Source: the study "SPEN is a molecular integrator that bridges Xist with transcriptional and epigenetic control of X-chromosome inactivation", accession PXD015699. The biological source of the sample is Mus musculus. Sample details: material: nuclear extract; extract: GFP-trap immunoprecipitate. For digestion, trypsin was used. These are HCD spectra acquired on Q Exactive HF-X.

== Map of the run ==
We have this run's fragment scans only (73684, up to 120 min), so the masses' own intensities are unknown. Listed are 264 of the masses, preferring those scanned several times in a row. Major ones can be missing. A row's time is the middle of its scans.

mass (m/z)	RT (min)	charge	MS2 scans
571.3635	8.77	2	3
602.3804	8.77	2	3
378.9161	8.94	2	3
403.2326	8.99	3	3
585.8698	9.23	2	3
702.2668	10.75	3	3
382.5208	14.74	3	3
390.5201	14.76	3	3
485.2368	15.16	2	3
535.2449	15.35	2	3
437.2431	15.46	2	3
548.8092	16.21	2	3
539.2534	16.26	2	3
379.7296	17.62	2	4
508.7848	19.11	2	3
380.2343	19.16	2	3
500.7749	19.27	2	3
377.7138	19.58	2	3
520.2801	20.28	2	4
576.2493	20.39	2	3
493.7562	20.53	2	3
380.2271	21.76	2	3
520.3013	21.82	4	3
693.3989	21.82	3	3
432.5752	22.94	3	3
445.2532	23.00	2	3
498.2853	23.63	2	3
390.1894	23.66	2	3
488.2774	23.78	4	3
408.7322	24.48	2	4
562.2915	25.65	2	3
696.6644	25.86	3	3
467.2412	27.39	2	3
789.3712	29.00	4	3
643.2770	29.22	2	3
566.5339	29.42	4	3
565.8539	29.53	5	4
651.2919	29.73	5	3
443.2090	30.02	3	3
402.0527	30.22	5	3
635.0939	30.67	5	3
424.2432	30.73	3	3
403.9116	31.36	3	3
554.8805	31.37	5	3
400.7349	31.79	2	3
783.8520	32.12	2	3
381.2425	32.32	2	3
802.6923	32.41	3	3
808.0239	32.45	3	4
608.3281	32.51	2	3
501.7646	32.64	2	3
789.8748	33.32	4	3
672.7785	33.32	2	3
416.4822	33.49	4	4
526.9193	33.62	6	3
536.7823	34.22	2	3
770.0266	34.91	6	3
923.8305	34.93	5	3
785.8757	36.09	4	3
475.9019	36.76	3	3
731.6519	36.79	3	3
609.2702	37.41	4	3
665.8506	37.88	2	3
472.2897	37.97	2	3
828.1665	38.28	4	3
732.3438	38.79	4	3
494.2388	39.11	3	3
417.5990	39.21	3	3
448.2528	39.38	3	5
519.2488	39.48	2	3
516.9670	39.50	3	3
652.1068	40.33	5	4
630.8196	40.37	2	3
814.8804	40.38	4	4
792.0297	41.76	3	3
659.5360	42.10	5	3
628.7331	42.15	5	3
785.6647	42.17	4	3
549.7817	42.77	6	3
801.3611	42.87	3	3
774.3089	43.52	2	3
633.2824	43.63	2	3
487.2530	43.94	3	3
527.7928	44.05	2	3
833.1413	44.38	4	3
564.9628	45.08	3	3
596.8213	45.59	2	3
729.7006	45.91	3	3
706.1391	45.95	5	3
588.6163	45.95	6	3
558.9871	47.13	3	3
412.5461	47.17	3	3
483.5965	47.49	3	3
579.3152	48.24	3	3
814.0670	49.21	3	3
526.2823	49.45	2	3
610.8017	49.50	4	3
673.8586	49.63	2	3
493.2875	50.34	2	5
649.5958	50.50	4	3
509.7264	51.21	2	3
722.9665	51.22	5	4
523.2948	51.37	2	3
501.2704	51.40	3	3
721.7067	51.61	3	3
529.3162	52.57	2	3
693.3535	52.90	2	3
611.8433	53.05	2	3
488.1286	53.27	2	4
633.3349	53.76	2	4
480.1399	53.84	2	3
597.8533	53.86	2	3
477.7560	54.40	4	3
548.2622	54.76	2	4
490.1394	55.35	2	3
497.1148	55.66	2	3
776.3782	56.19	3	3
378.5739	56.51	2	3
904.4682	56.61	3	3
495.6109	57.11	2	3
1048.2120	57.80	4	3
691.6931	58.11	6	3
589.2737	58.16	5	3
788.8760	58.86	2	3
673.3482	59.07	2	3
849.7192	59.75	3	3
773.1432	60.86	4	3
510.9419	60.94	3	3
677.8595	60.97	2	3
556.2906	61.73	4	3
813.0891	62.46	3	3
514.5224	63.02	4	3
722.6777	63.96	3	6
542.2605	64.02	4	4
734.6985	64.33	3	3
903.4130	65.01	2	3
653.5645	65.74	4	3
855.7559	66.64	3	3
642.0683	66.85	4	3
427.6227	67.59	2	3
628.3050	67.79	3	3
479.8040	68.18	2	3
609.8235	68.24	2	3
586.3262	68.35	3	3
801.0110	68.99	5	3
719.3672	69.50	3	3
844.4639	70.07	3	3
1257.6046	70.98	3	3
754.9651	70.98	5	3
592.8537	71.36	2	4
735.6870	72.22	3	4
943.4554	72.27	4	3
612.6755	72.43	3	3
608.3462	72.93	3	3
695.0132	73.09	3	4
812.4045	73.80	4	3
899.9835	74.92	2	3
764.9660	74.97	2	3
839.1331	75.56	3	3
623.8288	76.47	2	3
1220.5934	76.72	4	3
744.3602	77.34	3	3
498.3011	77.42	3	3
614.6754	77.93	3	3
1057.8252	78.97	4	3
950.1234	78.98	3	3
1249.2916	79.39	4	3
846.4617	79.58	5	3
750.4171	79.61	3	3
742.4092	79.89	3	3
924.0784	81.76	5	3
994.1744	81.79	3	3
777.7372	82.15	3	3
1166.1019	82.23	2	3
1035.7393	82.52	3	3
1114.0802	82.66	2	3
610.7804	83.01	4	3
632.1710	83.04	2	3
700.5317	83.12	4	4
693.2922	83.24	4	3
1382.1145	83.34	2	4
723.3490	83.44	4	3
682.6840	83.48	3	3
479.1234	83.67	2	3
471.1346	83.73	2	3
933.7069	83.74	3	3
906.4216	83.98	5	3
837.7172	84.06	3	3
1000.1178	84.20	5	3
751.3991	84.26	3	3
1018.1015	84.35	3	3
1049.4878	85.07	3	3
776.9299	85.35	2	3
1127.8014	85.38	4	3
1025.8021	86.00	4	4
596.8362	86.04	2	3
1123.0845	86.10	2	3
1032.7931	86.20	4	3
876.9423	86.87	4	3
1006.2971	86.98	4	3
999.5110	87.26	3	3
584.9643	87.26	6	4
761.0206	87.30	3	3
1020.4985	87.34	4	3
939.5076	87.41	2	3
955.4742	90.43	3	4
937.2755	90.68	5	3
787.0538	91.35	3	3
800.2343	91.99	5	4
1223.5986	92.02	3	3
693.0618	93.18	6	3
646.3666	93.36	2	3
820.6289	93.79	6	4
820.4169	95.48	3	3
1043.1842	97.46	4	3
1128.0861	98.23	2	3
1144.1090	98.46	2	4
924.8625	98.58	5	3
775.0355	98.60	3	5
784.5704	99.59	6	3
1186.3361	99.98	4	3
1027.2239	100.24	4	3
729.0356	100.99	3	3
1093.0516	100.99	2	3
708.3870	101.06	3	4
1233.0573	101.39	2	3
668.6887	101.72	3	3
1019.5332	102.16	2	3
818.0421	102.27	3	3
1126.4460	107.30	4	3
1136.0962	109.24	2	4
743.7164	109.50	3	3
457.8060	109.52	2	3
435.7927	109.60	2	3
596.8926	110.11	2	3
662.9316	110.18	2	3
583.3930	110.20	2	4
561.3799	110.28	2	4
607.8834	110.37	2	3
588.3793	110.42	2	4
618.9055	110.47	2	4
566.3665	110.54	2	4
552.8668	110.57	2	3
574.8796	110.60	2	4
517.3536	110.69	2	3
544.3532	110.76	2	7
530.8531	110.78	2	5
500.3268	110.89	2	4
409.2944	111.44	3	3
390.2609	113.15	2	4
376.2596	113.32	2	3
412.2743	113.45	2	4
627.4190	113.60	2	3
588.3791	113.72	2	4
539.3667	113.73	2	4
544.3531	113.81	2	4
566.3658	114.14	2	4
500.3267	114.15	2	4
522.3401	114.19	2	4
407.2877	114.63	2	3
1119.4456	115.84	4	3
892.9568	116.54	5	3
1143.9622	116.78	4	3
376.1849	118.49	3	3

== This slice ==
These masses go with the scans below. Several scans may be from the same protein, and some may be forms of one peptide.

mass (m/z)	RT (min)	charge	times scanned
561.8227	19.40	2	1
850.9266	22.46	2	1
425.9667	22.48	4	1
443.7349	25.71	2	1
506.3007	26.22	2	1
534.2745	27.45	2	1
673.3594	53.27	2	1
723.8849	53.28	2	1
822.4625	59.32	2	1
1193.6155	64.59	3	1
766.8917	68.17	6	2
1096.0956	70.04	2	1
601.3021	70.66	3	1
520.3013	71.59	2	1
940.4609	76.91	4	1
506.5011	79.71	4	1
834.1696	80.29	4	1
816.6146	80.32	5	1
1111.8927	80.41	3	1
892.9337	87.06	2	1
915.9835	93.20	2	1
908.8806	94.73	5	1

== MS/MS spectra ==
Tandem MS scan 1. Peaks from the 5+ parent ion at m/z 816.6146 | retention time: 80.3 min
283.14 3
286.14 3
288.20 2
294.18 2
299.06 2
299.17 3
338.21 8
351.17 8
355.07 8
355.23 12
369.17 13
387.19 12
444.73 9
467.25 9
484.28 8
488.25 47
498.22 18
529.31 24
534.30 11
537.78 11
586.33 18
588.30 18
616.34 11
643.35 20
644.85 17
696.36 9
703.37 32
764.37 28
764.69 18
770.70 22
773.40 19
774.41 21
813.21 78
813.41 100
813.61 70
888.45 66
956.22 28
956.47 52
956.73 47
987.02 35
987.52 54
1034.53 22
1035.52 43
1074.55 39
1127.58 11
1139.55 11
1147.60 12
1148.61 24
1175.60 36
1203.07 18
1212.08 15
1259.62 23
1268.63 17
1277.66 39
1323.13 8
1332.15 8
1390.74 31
Best hit: EKEEPVVRETNEAIECHLSDLLQQLTSVNASKPSER (0.90)
Source protein: Serine/threonine-protein kinase PLK1 (Plk1, Q07832)
Fragment assignments:
mz,ion
355.23,int(LLQ)
369.17,b3-H2O
387.19,b3
444.73,y8++
488.25,y4
498.22,b4-H2O
537.78,y10++
588.30,y11++
616.34,y5
644.85,y12++
703.37,y6
774.41,y7
813.21,prec-NH3^5
813.41,prec-NH3^5 isotope
813.61,prec-NH3^5 2nd isotope
888.45,y8
987.02,y18++
987.52,y9
1074.55,y10
1175.60,y11
1203.07,b21-NH3++
1259.62,b22-NH3++
1323.13,b23-H2O++
1332.15,b23++

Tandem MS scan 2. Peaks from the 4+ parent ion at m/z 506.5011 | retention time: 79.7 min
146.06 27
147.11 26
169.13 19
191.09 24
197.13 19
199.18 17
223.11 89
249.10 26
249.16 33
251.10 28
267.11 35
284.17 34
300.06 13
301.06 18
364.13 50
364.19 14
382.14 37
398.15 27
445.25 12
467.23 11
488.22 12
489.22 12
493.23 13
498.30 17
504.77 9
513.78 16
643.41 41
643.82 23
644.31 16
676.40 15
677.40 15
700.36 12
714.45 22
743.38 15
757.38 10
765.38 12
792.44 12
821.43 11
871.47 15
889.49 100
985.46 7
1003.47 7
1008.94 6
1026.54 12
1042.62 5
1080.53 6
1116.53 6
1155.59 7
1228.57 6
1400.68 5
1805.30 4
Best hit: MSYLELMEHPFFTLHK (0.99)
Source protein: Dual specificity mitogen-activated protein kinase kinase 3 (Map2k3, O09110)
Fragment assignments:
mz,ion
147.11,y1
191.09,a2
223.11,int(SY-CO)
249.10,int(EH-H2O)
251.10,int(SY)
267.11,int(EH)
284.17,y2
364.13,b3-H2O
364.19,int(SYL)
382.14,b3
398.15,int(MEH)
445.25,y7++
498.30,y4
504.77,y8-H2O++
513.78,y8++
643.82,y10++
700.36,y11++
743.38,int(PFFTLH)
792.44,y6
821.43,y13++
871.47,y7-H2O
889.49,y7
1026.54,y8
1155.59,y9

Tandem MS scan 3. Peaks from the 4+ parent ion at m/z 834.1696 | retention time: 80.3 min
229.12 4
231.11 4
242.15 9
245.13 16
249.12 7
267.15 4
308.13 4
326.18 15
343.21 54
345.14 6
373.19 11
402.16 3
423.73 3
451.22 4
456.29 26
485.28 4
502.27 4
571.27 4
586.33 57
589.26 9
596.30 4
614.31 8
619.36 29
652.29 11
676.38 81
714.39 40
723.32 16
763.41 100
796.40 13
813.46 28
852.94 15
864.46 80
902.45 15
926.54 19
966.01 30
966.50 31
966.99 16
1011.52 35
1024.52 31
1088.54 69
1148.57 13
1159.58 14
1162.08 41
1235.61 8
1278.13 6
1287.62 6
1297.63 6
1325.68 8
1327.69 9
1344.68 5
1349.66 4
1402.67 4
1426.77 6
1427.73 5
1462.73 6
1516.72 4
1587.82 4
Best hit: MLQTDPTARPTIHELLNDEFFTSGYIPAR (0.99)
Source protein: Serine/threonine-protein kinase PLK1 (Plk1, Q07832)
Fragment assignments:
mz,ion
231.11,int(FT-H2O)
242.15,int(LQ)
245.13,b2
249.12,int(FT)
308.13,int(SGY)
326.18,y3-NH3
343.21,y3
345.14,int(QTD)
373.19,b3
423.73,y8-H2O++
456.29,y4
589.26,b5
619.36,y5
676.38,y6
763.41,y7
796.40,b14++
852.94,b15++
864.46,y8
966.50,b17++
1011.52,y9
1088.54,b19++
1162.08,b20++
1235.61,b21++
1325.68,b12
1402.67,y12
1462.73,b13
1516.72,y13

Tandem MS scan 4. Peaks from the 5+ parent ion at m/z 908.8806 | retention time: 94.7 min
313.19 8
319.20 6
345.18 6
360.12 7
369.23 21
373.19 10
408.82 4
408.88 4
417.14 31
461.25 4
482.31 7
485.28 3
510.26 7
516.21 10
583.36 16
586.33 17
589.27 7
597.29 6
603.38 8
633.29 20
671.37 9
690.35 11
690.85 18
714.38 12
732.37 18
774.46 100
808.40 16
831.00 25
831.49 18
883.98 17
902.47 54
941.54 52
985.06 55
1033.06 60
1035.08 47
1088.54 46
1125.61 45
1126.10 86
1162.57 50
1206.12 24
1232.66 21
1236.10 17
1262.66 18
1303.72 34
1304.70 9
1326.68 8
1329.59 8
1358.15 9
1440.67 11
Best hit: MLQTDPTARPTIHELLNDEFFTSGYIPARLPITCLTIPPR via the M+2 peak (0.85); or something else (0.15)
Source protein: Serine/threonine-protein kinase PLK1 (Plk1, Q07832)
Fragment assignments:
mz,ion
369.23,y3
373.19,b3
482.31,y4
583.36,y5
589.27,b5
774.46,y14++
831.00,y15++
1035.08,y19++
1088.54,b19++
1358.15,b24++

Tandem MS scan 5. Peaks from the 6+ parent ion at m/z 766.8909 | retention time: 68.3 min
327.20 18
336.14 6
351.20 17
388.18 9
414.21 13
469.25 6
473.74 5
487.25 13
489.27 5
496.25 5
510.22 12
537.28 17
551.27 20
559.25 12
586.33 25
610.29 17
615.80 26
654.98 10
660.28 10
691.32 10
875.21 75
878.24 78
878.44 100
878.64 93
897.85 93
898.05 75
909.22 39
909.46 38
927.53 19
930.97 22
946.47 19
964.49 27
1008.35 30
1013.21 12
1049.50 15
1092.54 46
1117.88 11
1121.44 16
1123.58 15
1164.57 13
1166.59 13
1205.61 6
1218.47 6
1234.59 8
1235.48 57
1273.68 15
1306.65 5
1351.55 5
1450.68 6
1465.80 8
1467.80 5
Best hit: IPPRGSDGPSHESEDFPRPLVTLPGRQPQQRPWWTGWFGK (0.60); or something else (0.40)
Source protein: Splicing factor 1 (Sf1, Q64213), if the peptide is right
Fragment assignments:
mz,ion
351.20,y3
473.74,b10-H2O++
537.28,y4
551.27,b11++
615.80,b12++
946.47,b10-H2O
964.49,b10
1049.50,y8-H2O
1164.57,y9

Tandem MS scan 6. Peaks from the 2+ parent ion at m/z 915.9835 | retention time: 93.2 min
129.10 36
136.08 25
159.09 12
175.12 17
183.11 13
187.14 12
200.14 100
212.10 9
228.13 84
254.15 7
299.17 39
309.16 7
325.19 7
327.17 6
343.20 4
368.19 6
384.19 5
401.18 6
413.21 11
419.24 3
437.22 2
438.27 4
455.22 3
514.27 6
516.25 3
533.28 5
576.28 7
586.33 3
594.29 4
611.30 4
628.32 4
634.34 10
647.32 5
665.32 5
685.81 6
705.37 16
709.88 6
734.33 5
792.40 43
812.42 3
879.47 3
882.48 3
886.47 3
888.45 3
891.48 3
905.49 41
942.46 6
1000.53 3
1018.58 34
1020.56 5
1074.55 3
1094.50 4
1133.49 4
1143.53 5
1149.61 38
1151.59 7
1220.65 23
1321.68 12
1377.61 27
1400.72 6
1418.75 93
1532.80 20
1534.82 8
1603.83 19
Best hit: NIANPTAMLLSATNMLR (0.99)
Source protein: Isocitrate dehydrogenase [NAD] subunit, mitochondrial (Idh3b, Q91VA7)
Fragment assignments:
mz,ion
175.12,y1
200.14,a2
212.10,int(NP)
228.13,b2
299.17,b3
384.19,int(ANPT)
401.18,int(PTAM)
413.21,b4
419.24,y3
514.27,int(PTAML)
533.28,y4
594.29,b6-NH3
634.34,y5
705.37,y6
709.88,y13++
792.40,y7
905.49,y8
1018.58,y9
1149.61,y10
1220.65,y11
1418.75,y13
1532.80,y14
1603.83,y15

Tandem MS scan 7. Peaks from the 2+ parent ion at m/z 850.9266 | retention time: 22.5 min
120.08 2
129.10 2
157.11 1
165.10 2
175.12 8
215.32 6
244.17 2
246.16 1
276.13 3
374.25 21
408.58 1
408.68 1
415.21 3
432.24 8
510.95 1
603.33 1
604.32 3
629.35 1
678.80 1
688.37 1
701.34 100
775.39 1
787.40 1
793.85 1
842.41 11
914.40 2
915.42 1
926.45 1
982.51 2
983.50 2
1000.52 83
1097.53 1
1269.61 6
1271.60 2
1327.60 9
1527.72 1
Best hit: FQRPGDPQSAQDKAR (0.99)
Source protein: Splicing factor 1 (Sf1, Q64213)
Fragment assignments:
mz,ion
120.08,immonium F
157.11,y1-H2O
175.12,y1
246.16,y2
276.13,b2
374.25,y3
415.21,b3-NH3
432.24,b3
688.37,y6
701.34,b6
842.41,prec-NH3++
926.45,b8
982.51,y9-H2O
983.50,y9-NH3
1000.52,y9
1097.53,y10-H2O
1269.61,y12
1327.60,b12

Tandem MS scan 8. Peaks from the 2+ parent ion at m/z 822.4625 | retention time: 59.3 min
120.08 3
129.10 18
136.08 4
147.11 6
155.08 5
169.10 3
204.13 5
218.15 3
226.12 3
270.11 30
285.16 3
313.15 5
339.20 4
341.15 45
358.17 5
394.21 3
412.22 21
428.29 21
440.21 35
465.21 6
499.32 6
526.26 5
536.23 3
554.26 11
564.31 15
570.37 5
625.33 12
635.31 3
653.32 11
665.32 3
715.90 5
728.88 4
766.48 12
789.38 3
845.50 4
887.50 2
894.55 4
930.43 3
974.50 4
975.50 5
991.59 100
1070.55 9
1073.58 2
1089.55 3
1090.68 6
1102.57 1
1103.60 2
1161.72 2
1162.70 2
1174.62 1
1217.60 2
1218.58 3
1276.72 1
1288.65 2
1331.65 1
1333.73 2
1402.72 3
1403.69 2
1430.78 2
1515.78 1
Best hit: GGVPGDAVPGAPVAAPLAK (0.99)
Source protein: Serine/threonine-protein kinase PLK1 (Plk1, Q07832)
Fragment assignments:
mz,ion
129.10,y1-H2O
147.11,y1
155.08,int(PG)
169.10,int(AP)
218.15,y2
226.12,int(PGA)
270.11,int(PGD)
339.20,int(APVA)
341.15,int(PGDA)
428.29,y4
440.21,int(PGDAV)
465.21,b6-H2O
499.32,y5
526.26,a7
554.26,b7
625.33,a8
635.31,b8-H2O
653.32,b8
715.90,y16++
766.48,y8
894.55,y10
975.50,b12
991.59,y11
1090.68,y12
1276.72,y14

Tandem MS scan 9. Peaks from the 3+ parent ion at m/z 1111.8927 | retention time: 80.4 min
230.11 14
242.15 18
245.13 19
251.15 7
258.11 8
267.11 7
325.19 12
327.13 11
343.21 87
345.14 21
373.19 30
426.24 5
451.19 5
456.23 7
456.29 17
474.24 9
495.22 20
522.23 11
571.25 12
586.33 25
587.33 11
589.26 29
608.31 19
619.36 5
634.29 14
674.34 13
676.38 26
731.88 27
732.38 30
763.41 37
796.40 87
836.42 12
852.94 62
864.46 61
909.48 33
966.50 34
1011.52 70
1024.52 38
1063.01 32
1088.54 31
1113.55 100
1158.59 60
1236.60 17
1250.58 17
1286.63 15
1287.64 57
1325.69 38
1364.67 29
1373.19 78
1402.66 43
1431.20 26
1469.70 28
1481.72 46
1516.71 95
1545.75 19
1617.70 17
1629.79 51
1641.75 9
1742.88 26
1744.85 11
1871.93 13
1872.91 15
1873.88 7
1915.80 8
Same neutral mass as scan 3, at another charge and at about the same time. The peaks in common include scan 3's y4, y5, y6, y7, y8, y9, y12 and y13.
Best hit: MLQTDPTARPTIHELLNDEFFTSGYIPAR (0.99)
Source protein: Serine/threonine-protein kinase PLK1 (Plk1, Q07832)
Fragment assignments:
mz,ion
230.11,int(QT)
242.15,int(LQ)
245.13,b2
251.15,int(IH)
267.11,int(HE)
327.13,int(QTD-H2O)
343.21,y3
345.14,int(QTD)
373.19,b3
456.23,b4-H2O
456.29,y4
474.24,b4
571.25,b5-H2O
589.26,b5
619.36,y5
676.38,y6
731.88,b13++
732.38,b13++ isotope
763.41,y7
796.40,b14++
852.94,b15++
864.46,y8
909.48,b16++
966.50,b17++
1011.52,y9
1088.54,b19++
1158.59,y10
1287.64,y11
1325.69,b12
1373.19,y24++
1402.66,y12
1516.71,y13
1629.79,y14
1742.88,y15
1871.93,y16

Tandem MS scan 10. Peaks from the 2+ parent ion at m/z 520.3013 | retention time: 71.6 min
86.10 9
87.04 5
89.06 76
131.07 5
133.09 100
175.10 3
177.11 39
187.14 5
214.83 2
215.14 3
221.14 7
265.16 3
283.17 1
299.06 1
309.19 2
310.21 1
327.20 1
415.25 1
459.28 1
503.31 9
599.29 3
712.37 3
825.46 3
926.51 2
Best hit: ITLLNYFR (0.90)
Source protein: Serine/threonine-protein kinase PLK1 (Plk1, Q07832)
Fragment assignments:
mz,ion
86.10,immonium L/I
187.14,a2
215.14,b2
310.21,b3-H2O
599.29,y4
712.37,y5
825.46,y6
926.51,y7

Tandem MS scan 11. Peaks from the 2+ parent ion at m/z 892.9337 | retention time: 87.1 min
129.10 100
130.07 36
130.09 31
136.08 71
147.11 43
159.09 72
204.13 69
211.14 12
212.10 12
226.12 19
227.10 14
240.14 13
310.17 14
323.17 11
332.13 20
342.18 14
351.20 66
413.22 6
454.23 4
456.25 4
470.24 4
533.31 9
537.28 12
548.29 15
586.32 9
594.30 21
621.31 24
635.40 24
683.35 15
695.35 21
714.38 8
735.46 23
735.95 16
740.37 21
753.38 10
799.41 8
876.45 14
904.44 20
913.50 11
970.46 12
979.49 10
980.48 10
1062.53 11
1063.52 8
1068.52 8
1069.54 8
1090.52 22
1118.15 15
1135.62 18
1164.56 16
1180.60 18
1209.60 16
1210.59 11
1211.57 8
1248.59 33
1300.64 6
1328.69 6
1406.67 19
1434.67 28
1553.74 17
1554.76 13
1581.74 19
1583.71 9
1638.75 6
Best hit: [Gln->pyro-Glu]-QPQQRPWWTGWFGK (0.99)
Source protein: Splicing factor 1 (Sf1, Q64213)
Fragment assignments:
mz,ion
129.10,y1-H2O
130.09,y1-NH3
147.11,y1
159.09,immonium W
204.13,y2
351.20,y3
537.28,y4
594.30,y5
621.31,b5
695.35,y6
876.45,a7
904.44,b7
1062.53,a8
1090.52,b8
1164.56,y9
1248.59,b10
1406.67,a11
1434.67,b11
1553.74,a12
1581.74,b12
1638.75,b13

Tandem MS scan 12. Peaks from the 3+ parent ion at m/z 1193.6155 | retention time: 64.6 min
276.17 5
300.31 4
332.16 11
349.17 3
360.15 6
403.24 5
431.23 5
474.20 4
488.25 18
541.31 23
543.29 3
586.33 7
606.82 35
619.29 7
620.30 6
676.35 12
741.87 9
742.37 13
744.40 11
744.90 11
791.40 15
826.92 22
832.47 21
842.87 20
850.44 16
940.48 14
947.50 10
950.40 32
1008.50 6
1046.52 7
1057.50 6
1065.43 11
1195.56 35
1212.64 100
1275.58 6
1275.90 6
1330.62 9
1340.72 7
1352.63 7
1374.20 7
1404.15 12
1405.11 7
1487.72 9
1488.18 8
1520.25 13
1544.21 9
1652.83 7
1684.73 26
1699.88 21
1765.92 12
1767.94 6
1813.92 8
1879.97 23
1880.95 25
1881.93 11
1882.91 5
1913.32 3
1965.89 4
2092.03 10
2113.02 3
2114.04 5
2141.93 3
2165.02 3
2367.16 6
Best hit: LEEERHTLITEMVALNPDFKPPADYKPPATR (0.90)
Source protein: Splicing factor 1 (Sf1, Q64213)
Fragment assignments:
mz,ion
276.17,y2
474.20,int(NPDF)
488.25,int(PDFK)
541.31,y5
606.82,y11++
676.35,b11++
741.87,b12++
742.37,b12++ isotope
744.40,y13++
744.90,y13++ isotope
791.40,b13++
826.92,b14++
832.47,y7
850.44,y15++
940.48,b16++
947.50,y8
1046.52,b18++
1212.64,y11
1374.20,b24++
1652.83,b14
1699.88,y15
1765.92,b15
1813.92,y16
1879.97,b16
2092.03,b18

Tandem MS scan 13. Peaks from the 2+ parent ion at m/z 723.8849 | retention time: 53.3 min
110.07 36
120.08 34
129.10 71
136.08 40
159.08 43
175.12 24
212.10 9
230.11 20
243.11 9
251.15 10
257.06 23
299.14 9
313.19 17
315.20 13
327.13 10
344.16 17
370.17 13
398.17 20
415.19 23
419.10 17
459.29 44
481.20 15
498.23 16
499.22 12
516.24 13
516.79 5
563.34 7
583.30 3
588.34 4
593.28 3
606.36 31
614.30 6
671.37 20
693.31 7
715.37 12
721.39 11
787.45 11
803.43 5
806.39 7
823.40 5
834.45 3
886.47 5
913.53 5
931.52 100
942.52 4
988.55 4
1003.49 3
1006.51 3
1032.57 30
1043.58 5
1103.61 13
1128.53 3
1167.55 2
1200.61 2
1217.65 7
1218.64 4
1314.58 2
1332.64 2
Best hit: TGANATPLDFPSKK (0.99)
Source protein: Splicing factor 1 (Sf1, Q64213)
Fragment assignments:
mz,ion
120.08,immonium F
129.10,y1-H2O
159.08,b2
212.10,b3-H2O
230.11,b3
243.11,int(GAN)
313.19,int(PSK)
327.13,b4-NH3
344.16,b4
398.17,b5-NH3
415.19,b5
459.29,y4
498.23,b6-H2O
499.22,b6-NH3
516.24,b6
516.79,y9++
588.34,y5-H2O
606.36,y5
715.37,prec-NH3++
721.39,y6
823.40,b9-H2O
931.52,y8
1032.57,y9
1103.61,y10
1217.65,y11

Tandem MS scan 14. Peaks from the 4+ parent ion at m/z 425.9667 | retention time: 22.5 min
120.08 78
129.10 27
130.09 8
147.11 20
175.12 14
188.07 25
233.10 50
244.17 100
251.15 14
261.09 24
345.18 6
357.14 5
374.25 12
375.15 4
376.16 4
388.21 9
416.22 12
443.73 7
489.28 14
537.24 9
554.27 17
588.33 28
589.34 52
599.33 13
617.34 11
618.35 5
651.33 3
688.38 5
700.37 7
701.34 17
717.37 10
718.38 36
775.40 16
The same neutral mass as scan 7, at another charge and at about the same time. The peaks in common include scan 7's b6, y1, y3 and y6.
Best hit: FQRPGDPQSAQDKAR (0.99)
Source protein: Splicing factor 1 (Sf1, Q64213)
Fragment assignments:
mz,ion
120.08,immonium F
175.12,y1
374.25,y3
388.21,y7++
443.73,y8-NH3++
489.28,y4
599.33,y5-H2O
617.34,y5
688.38,y6
701.34,b6
775.40,y7

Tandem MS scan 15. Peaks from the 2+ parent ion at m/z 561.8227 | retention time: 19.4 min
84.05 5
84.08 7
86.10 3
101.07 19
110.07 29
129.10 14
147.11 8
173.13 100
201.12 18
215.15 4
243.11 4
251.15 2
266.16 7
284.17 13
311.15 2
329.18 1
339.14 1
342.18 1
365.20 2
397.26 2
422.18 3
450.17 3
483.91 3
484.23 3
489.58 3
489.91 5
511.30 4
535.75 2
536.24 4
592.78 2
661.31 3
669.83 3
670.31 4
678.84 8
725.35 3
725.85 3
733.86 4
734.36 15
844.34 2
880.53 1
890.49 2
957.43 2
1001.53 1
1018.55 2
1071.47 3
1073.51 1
Best hit: NQVIHRDLK (0.90)
Source protein: Serine/threonine-protein kinase PLK1 (Plk1, Q07832) (or a close relative)
Fragment assignments:
mz,ion
84.05,immonium Q-NH3
84.08,immonium K-NH3
86.10,immonium L/I
101.07,immonium Q
110.07,immonium H
129.10,y1-H2O
147.11,y1
243.11,b2
266.16,y4++
342.18,b3
880.53,y7

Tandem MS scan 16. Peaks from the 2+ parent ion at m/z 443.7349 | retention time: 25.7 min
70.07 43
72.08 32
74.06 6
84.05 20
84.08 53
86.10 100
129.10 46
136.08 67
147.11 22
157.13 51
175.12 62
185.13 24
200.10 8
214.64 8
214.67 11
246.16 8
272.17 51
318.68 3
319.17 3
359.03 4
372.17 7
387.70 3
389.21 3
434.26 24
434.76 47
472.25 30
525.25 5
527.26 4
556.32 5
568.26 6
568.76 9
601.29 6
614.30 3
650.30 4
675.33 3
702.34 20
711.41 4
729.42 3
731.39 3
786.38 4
Best hit: ALTEPEAR (0.99)
Source protein: Serine/threonine-protein kinase PLK1 (Plk1, Q07832)
Fragment assignments:
mz,ion
70.07,immonium P
74.06,immonium T
84.05,immonium E-H2O
86.10,immonium L/I
157.13,a2
175.12,y1
185.13,b2
246.16,y2
472.25,y4
601.29,y5
702.34,y6

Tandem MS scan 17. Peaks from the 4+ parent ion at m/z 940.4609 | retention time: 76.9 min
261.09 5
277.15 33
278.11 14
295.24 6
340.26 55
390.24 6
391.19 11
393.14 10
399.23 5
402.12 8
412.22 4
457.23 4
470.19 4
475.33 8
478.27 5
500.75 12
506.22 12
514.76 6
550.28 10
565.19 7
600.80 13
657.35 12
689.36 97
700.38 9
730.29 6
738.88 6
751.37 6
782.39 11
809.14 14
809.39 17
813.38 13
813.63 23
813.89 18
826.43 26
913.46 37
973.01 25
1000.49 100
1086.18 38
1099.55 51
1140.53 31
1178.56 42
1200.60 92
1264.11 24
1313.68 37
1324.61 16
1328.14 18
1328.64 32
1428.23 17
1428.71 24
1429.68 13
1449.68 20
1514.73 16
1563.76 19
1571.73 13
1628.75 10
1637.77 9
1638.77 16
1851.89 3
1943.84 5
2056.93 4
Best hit: LILYNDGDSLQYIERDGTESYLTVSSHPNSLMK (0.99)
Source protein: Serine/threonine-protein kinase PLK1 (Plk1, Q07832)
Fragment assignments:
mz,ion
277.15,int(LY)
278.11,int(YN)
340.26,b3
390.24,int(ILY)
393.14,int(YND)
402.12,int(NDGD)
412.22,int(PNSL)
457.23,y8++
478.27,y4
500.75,y9++
506.22,int(LYND)
550.28,y10++
600.80,y11++
657.35,y12++
689.36,y6
738.88,y13++
782.39,y14++
809.39,y7-NH3
826.43,y7
913.46,y8
1000.49,y9
1086.18,y29+++
1099.55,y10
1140.53,y30+++
1200.60,y11
1264.11,y22++
1313.68,y12
1328.14,y23++
1328.64,y23++ isotope
1571.73,y28++
1628.75,y29++

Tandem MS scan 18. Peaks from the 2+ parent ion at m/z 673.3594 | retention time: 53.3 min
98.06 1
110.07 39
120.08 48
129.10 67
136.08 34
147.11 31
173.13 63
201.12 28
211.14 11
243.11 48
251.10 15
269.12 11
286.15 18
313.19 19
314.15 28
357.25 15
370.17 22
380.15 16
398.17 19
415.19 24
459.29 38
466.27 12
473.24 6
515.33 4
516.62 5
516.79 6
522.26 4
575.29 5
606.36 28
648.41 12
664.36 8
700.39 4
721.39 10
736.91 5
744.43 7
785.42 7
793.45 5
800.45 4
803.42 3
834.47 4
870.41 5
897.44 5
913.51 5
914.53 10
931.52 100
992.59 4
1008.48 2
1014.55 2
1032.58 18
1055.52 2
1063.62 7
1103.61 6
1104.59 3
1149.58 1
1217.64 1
Compared with scan 13, this peptide measures about 101.05 Da lighter. The peaks in common include scan 13's y4, y5, y6, y8, y9, y9++ and y10. Shifted by that mass: scan 13's b4 to 243.11 (b3 here), b5 to 314.15 (b4 here), b6 to 415.19 (b5 here).
Best hit: GANATPLDFPSKK (0.99)
Source protein: Splicing factor 1 (Sf1, Q64213)
Fragment assignments:
mz,ion
120.08,immonium F
129.10,y1-H2O
147.11,y1
211.14,int(PL)
243.11,b3
286.15,a4
313.19,int(PSK)
314.15,b4
398.17,b5-NH3
415.19,b5
459.29,y4
466.27,y8++
473.24,int(PLDF)
516.79,y9++
606.36,y5
664.36,prec-H2O++
721.39,y6
834.47,y7
870.41,b9-NH3
913.51,y8-H2O
931.52,y8
1032.58,y9
1103.61,y10

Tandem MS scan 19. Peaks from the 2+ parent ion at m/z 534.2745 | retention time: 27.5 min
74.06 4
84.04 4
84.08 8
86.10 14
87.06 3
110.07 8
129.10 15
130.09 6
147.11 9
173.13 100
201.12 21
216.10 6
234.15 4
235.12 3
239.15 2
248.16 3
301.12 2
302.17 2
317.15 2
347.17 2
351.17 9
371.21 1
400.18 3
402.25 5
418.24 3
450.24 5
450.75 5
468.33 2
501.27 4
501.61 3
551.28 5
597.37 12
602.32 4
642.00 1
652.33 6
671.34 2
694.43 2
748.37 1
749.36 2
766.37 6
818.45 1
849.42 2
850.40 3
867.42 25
Best hit: SITNTTVCTK (0.99)
Source protein: Splicing factor 1 (Sf1, Q64213)
Fragment assignments:
mz,ion
74.06,immonium T
84.08,immonium K-NH3
86.10,immonium L/I
87.06,immonium N
129.10,y1-H2O
130.09,y1-NH3
147.11,y1
173.13,a2
201.12,b2
216.10,int(TN)
248.16,y2
302.17,b3
317.15,int(TNT)
351.17,y3
450.24,y4
551.28,y5
652.33,y6
748.37,y7-H2O
766.37,y7
849.42,y8-H2O
850.40,y8-NH3
867.42,y8

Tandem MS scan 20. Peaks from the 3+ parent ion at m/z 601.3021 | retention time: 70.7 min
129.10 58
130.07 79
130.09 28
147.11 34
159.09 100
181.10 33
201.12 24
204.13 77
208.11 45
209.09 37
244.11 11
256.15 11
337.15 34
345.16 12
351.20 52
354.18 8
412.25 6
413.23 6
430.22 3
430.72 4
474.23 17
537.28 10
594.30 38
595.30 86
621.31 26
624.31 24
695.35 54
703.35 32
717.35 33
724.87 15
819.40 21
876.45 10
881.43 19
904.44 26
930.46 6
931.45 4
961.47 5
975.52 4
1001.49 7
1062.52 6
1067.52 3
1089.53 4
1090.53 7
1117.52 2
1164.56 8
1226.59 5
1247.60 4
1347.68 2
Against scan 11, the neutral mass is about 17.03 Da heavier. The peaks in common include that scan's y1, y2, y3, y4, y5, y6 and y9.
Best hit: QPQQRPWWTGWFGK (0.99)
Source protein: Splicing factor 1 (Sf1, Q64213)
Fragment assignments:
mz,ion
129.10,y1-H2O
130.09,y1-NH3
147.11,y1
159.09,immonium W
204.13,y2
208.11,b2-H2O
209.09,b2-NH3
244.11,int(GW)
337.15,b3-NH3
345.16,int(WTG)
351.20,y3
354.18,b3
413.23,int(QQR)
537.28,y4
594.30,y5
595.30,prec-H2O+++
621.31,b5-NH3
624.31,b10-H2O++
695.35,y6
717.35,b11-H2O++
724.87,y11++
819.40,b13-H2O++
881.43,y7
904.44,b7-NH3
1067.52,y8
1089.53,b8-H2O
1090.53,b8-NH3
1164.56,y9
1247.60,b10-H2O

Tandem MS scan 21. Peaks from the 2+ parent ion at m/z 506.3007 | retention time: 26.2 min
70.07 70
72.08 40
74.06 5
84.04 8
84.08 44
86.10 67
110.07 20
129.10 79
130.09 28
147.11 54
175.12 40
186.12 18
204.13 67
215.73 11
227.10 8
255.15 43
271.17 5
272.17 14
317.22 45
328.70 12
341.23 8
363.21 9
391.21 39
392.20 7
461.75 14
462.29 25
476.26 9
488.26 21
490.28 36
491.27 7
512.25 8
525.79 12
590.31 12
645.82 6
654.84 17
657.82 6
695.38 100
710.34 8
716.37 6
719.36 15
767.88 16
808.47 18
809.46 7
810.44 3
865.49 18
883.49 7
Best hit: LARAPADLGK (0.90)
Source protein: Serine/threonine-protein kinase PLK1 (Plk1, Q07832)
Fragment assignments:
mz,ion
70.07,immonium P
84.08,immonium K-NH3
86.10,immonium L/I
129.10,y1-H2O
130.09,y1-NH3
147.11,y1
186.12,y2-H2O
204.13,y2
317.22,y3
341.23,b3
695.38,b7
808.47,b8
809.46,y8-H2O
865.49,b9

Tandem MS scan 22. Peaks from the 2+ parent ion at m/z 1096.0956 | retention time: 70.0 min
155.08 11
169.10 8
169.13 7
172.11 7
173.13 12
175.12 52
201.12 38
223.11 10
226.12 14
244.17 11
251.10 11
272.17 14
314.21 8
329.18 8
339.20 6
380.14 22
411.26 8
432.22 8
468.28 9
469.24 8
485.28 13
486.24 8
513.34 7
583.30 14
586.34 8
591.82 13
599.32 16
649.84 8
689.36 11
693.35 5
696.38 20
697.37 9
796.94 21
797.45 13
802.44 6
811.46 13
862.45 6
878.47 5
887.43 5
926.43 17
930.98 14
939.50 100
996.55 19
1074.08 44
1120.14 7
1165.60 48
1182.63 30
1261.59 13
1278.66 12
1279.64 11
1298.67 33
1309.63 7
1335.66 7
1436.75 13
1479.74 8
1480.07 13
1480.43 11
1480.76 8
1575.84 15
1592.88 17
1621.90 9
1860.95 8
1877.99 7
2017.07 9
Best hit: TVIPGMPTVIPPGLTREQER (0.90)
Source protein: Splicing factor 1 (Sf1, Q64213)
Fragment assignments:
mz,ion
155.08,int(PG)
173.13,a2
175.12,y1
201.12,b2
314.21,b3
411.26,b4
432.22,y3
468.28,b5
583.30,y10-NH3++
591.82,y10++
599.32,b6
696.38,b7
796.94,y14++
862.45,y15++
878.47,b9-H2O
930.98,y17-NH3++
939.50,y17++
1165.60,y10-NH3
1182.63,y10
1575.84,y14-NH3
1592.88,y14
1860.95,y17-NH3
1877.99,y17
2017.07,b19

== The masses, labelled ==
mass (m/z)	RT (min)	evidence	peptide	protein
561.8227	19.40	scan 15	NQVIHRDLK	Plk1 (or a close relative)
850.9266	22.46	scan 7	FQRPGDPQSAQDKAR	Sf1
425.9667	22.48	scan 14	FQRPGDPQSAQDKAR	Sf1
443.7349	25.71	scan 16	ALTEPEAR	Plk1
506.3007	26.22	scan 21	LARAPADLGK	Plk1
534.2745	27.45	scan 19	SITNTTVCTK	Sf1
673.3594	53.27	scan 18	GANATPLDFPSKK	Sf1
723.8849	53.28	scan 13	TGANATPLDFPSKK	Sf1
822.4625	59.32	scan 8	GGVPGDAVPGAPVAAPLAK	Plk1
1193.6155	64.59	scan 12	LEEERHTLITEMVALNPDFKPPADYKPPATR	Sf1
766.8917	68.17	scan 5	IPPRGSDGPSHESEDFPRPLVTLPGRQPQQRPWWTGWFGK (uncertain)	Sf1, if the peptide is right
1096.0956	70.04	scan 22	TVIPGMPTVIPPGLTREQER	Sf1
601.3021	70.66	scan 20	QPQQRPWWTGWFGK	Sf1
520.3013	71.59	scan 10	ITLLNYFR	Plk1
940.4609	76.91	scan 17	LILYNDGDSLQYIERDGTESYLTVSSHPNSLMK	Plk1
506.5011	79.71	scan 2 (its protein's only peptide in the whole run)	MSYLELMEHPFFTLHK	Map2k3 (rests on one peptide)
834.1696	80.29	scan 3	MLQTDPTARPTIHELLNDEFFTSGYIPAR	Plk1
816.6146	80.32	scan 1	EKEEPVVRETNEAIECHLSDLLQQLTSVNASKPSER	Plk1
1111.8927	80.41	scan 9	MLQTDPTARPTIHELLNDEFFTSGYIPAR	Plk1
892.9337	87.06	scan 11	[Gln->pyro-Glu]-QPQQRPWWTGWFGK	Sf1
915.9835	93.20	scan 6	NIANPTAMLLSATNMLR	Idh3b
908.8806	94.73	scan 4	MLQTDPTARPTIHELLNDEFFTSGYIPARLPITCLTIPPR via the M+2 peak	Plk1

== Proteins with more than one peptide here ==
- Scans 1, 3, 4, 8, 9, 10, 15, 16, 17 and 21: 9 peptides of Serine/threonine-protein kinase PLK1 (Plk1, Q07832). These scans cover residues 10-38, 147-154, 170-178, 285-324, 357-392, 442-474 and 476-483 of its 603 residues. 1 of the peptides could also come from a close relative.
- Scans 7, 11, 12, 13, 14, 18, 19, 20 and 22: 7 peptides of Splicing factor 1 (Sf1, Q64213). These scans cover residues 3-16, 31-50, 105-135, 272-281, 294-308 and 638-651 of its 653 residues. Scan 5 may belong here too.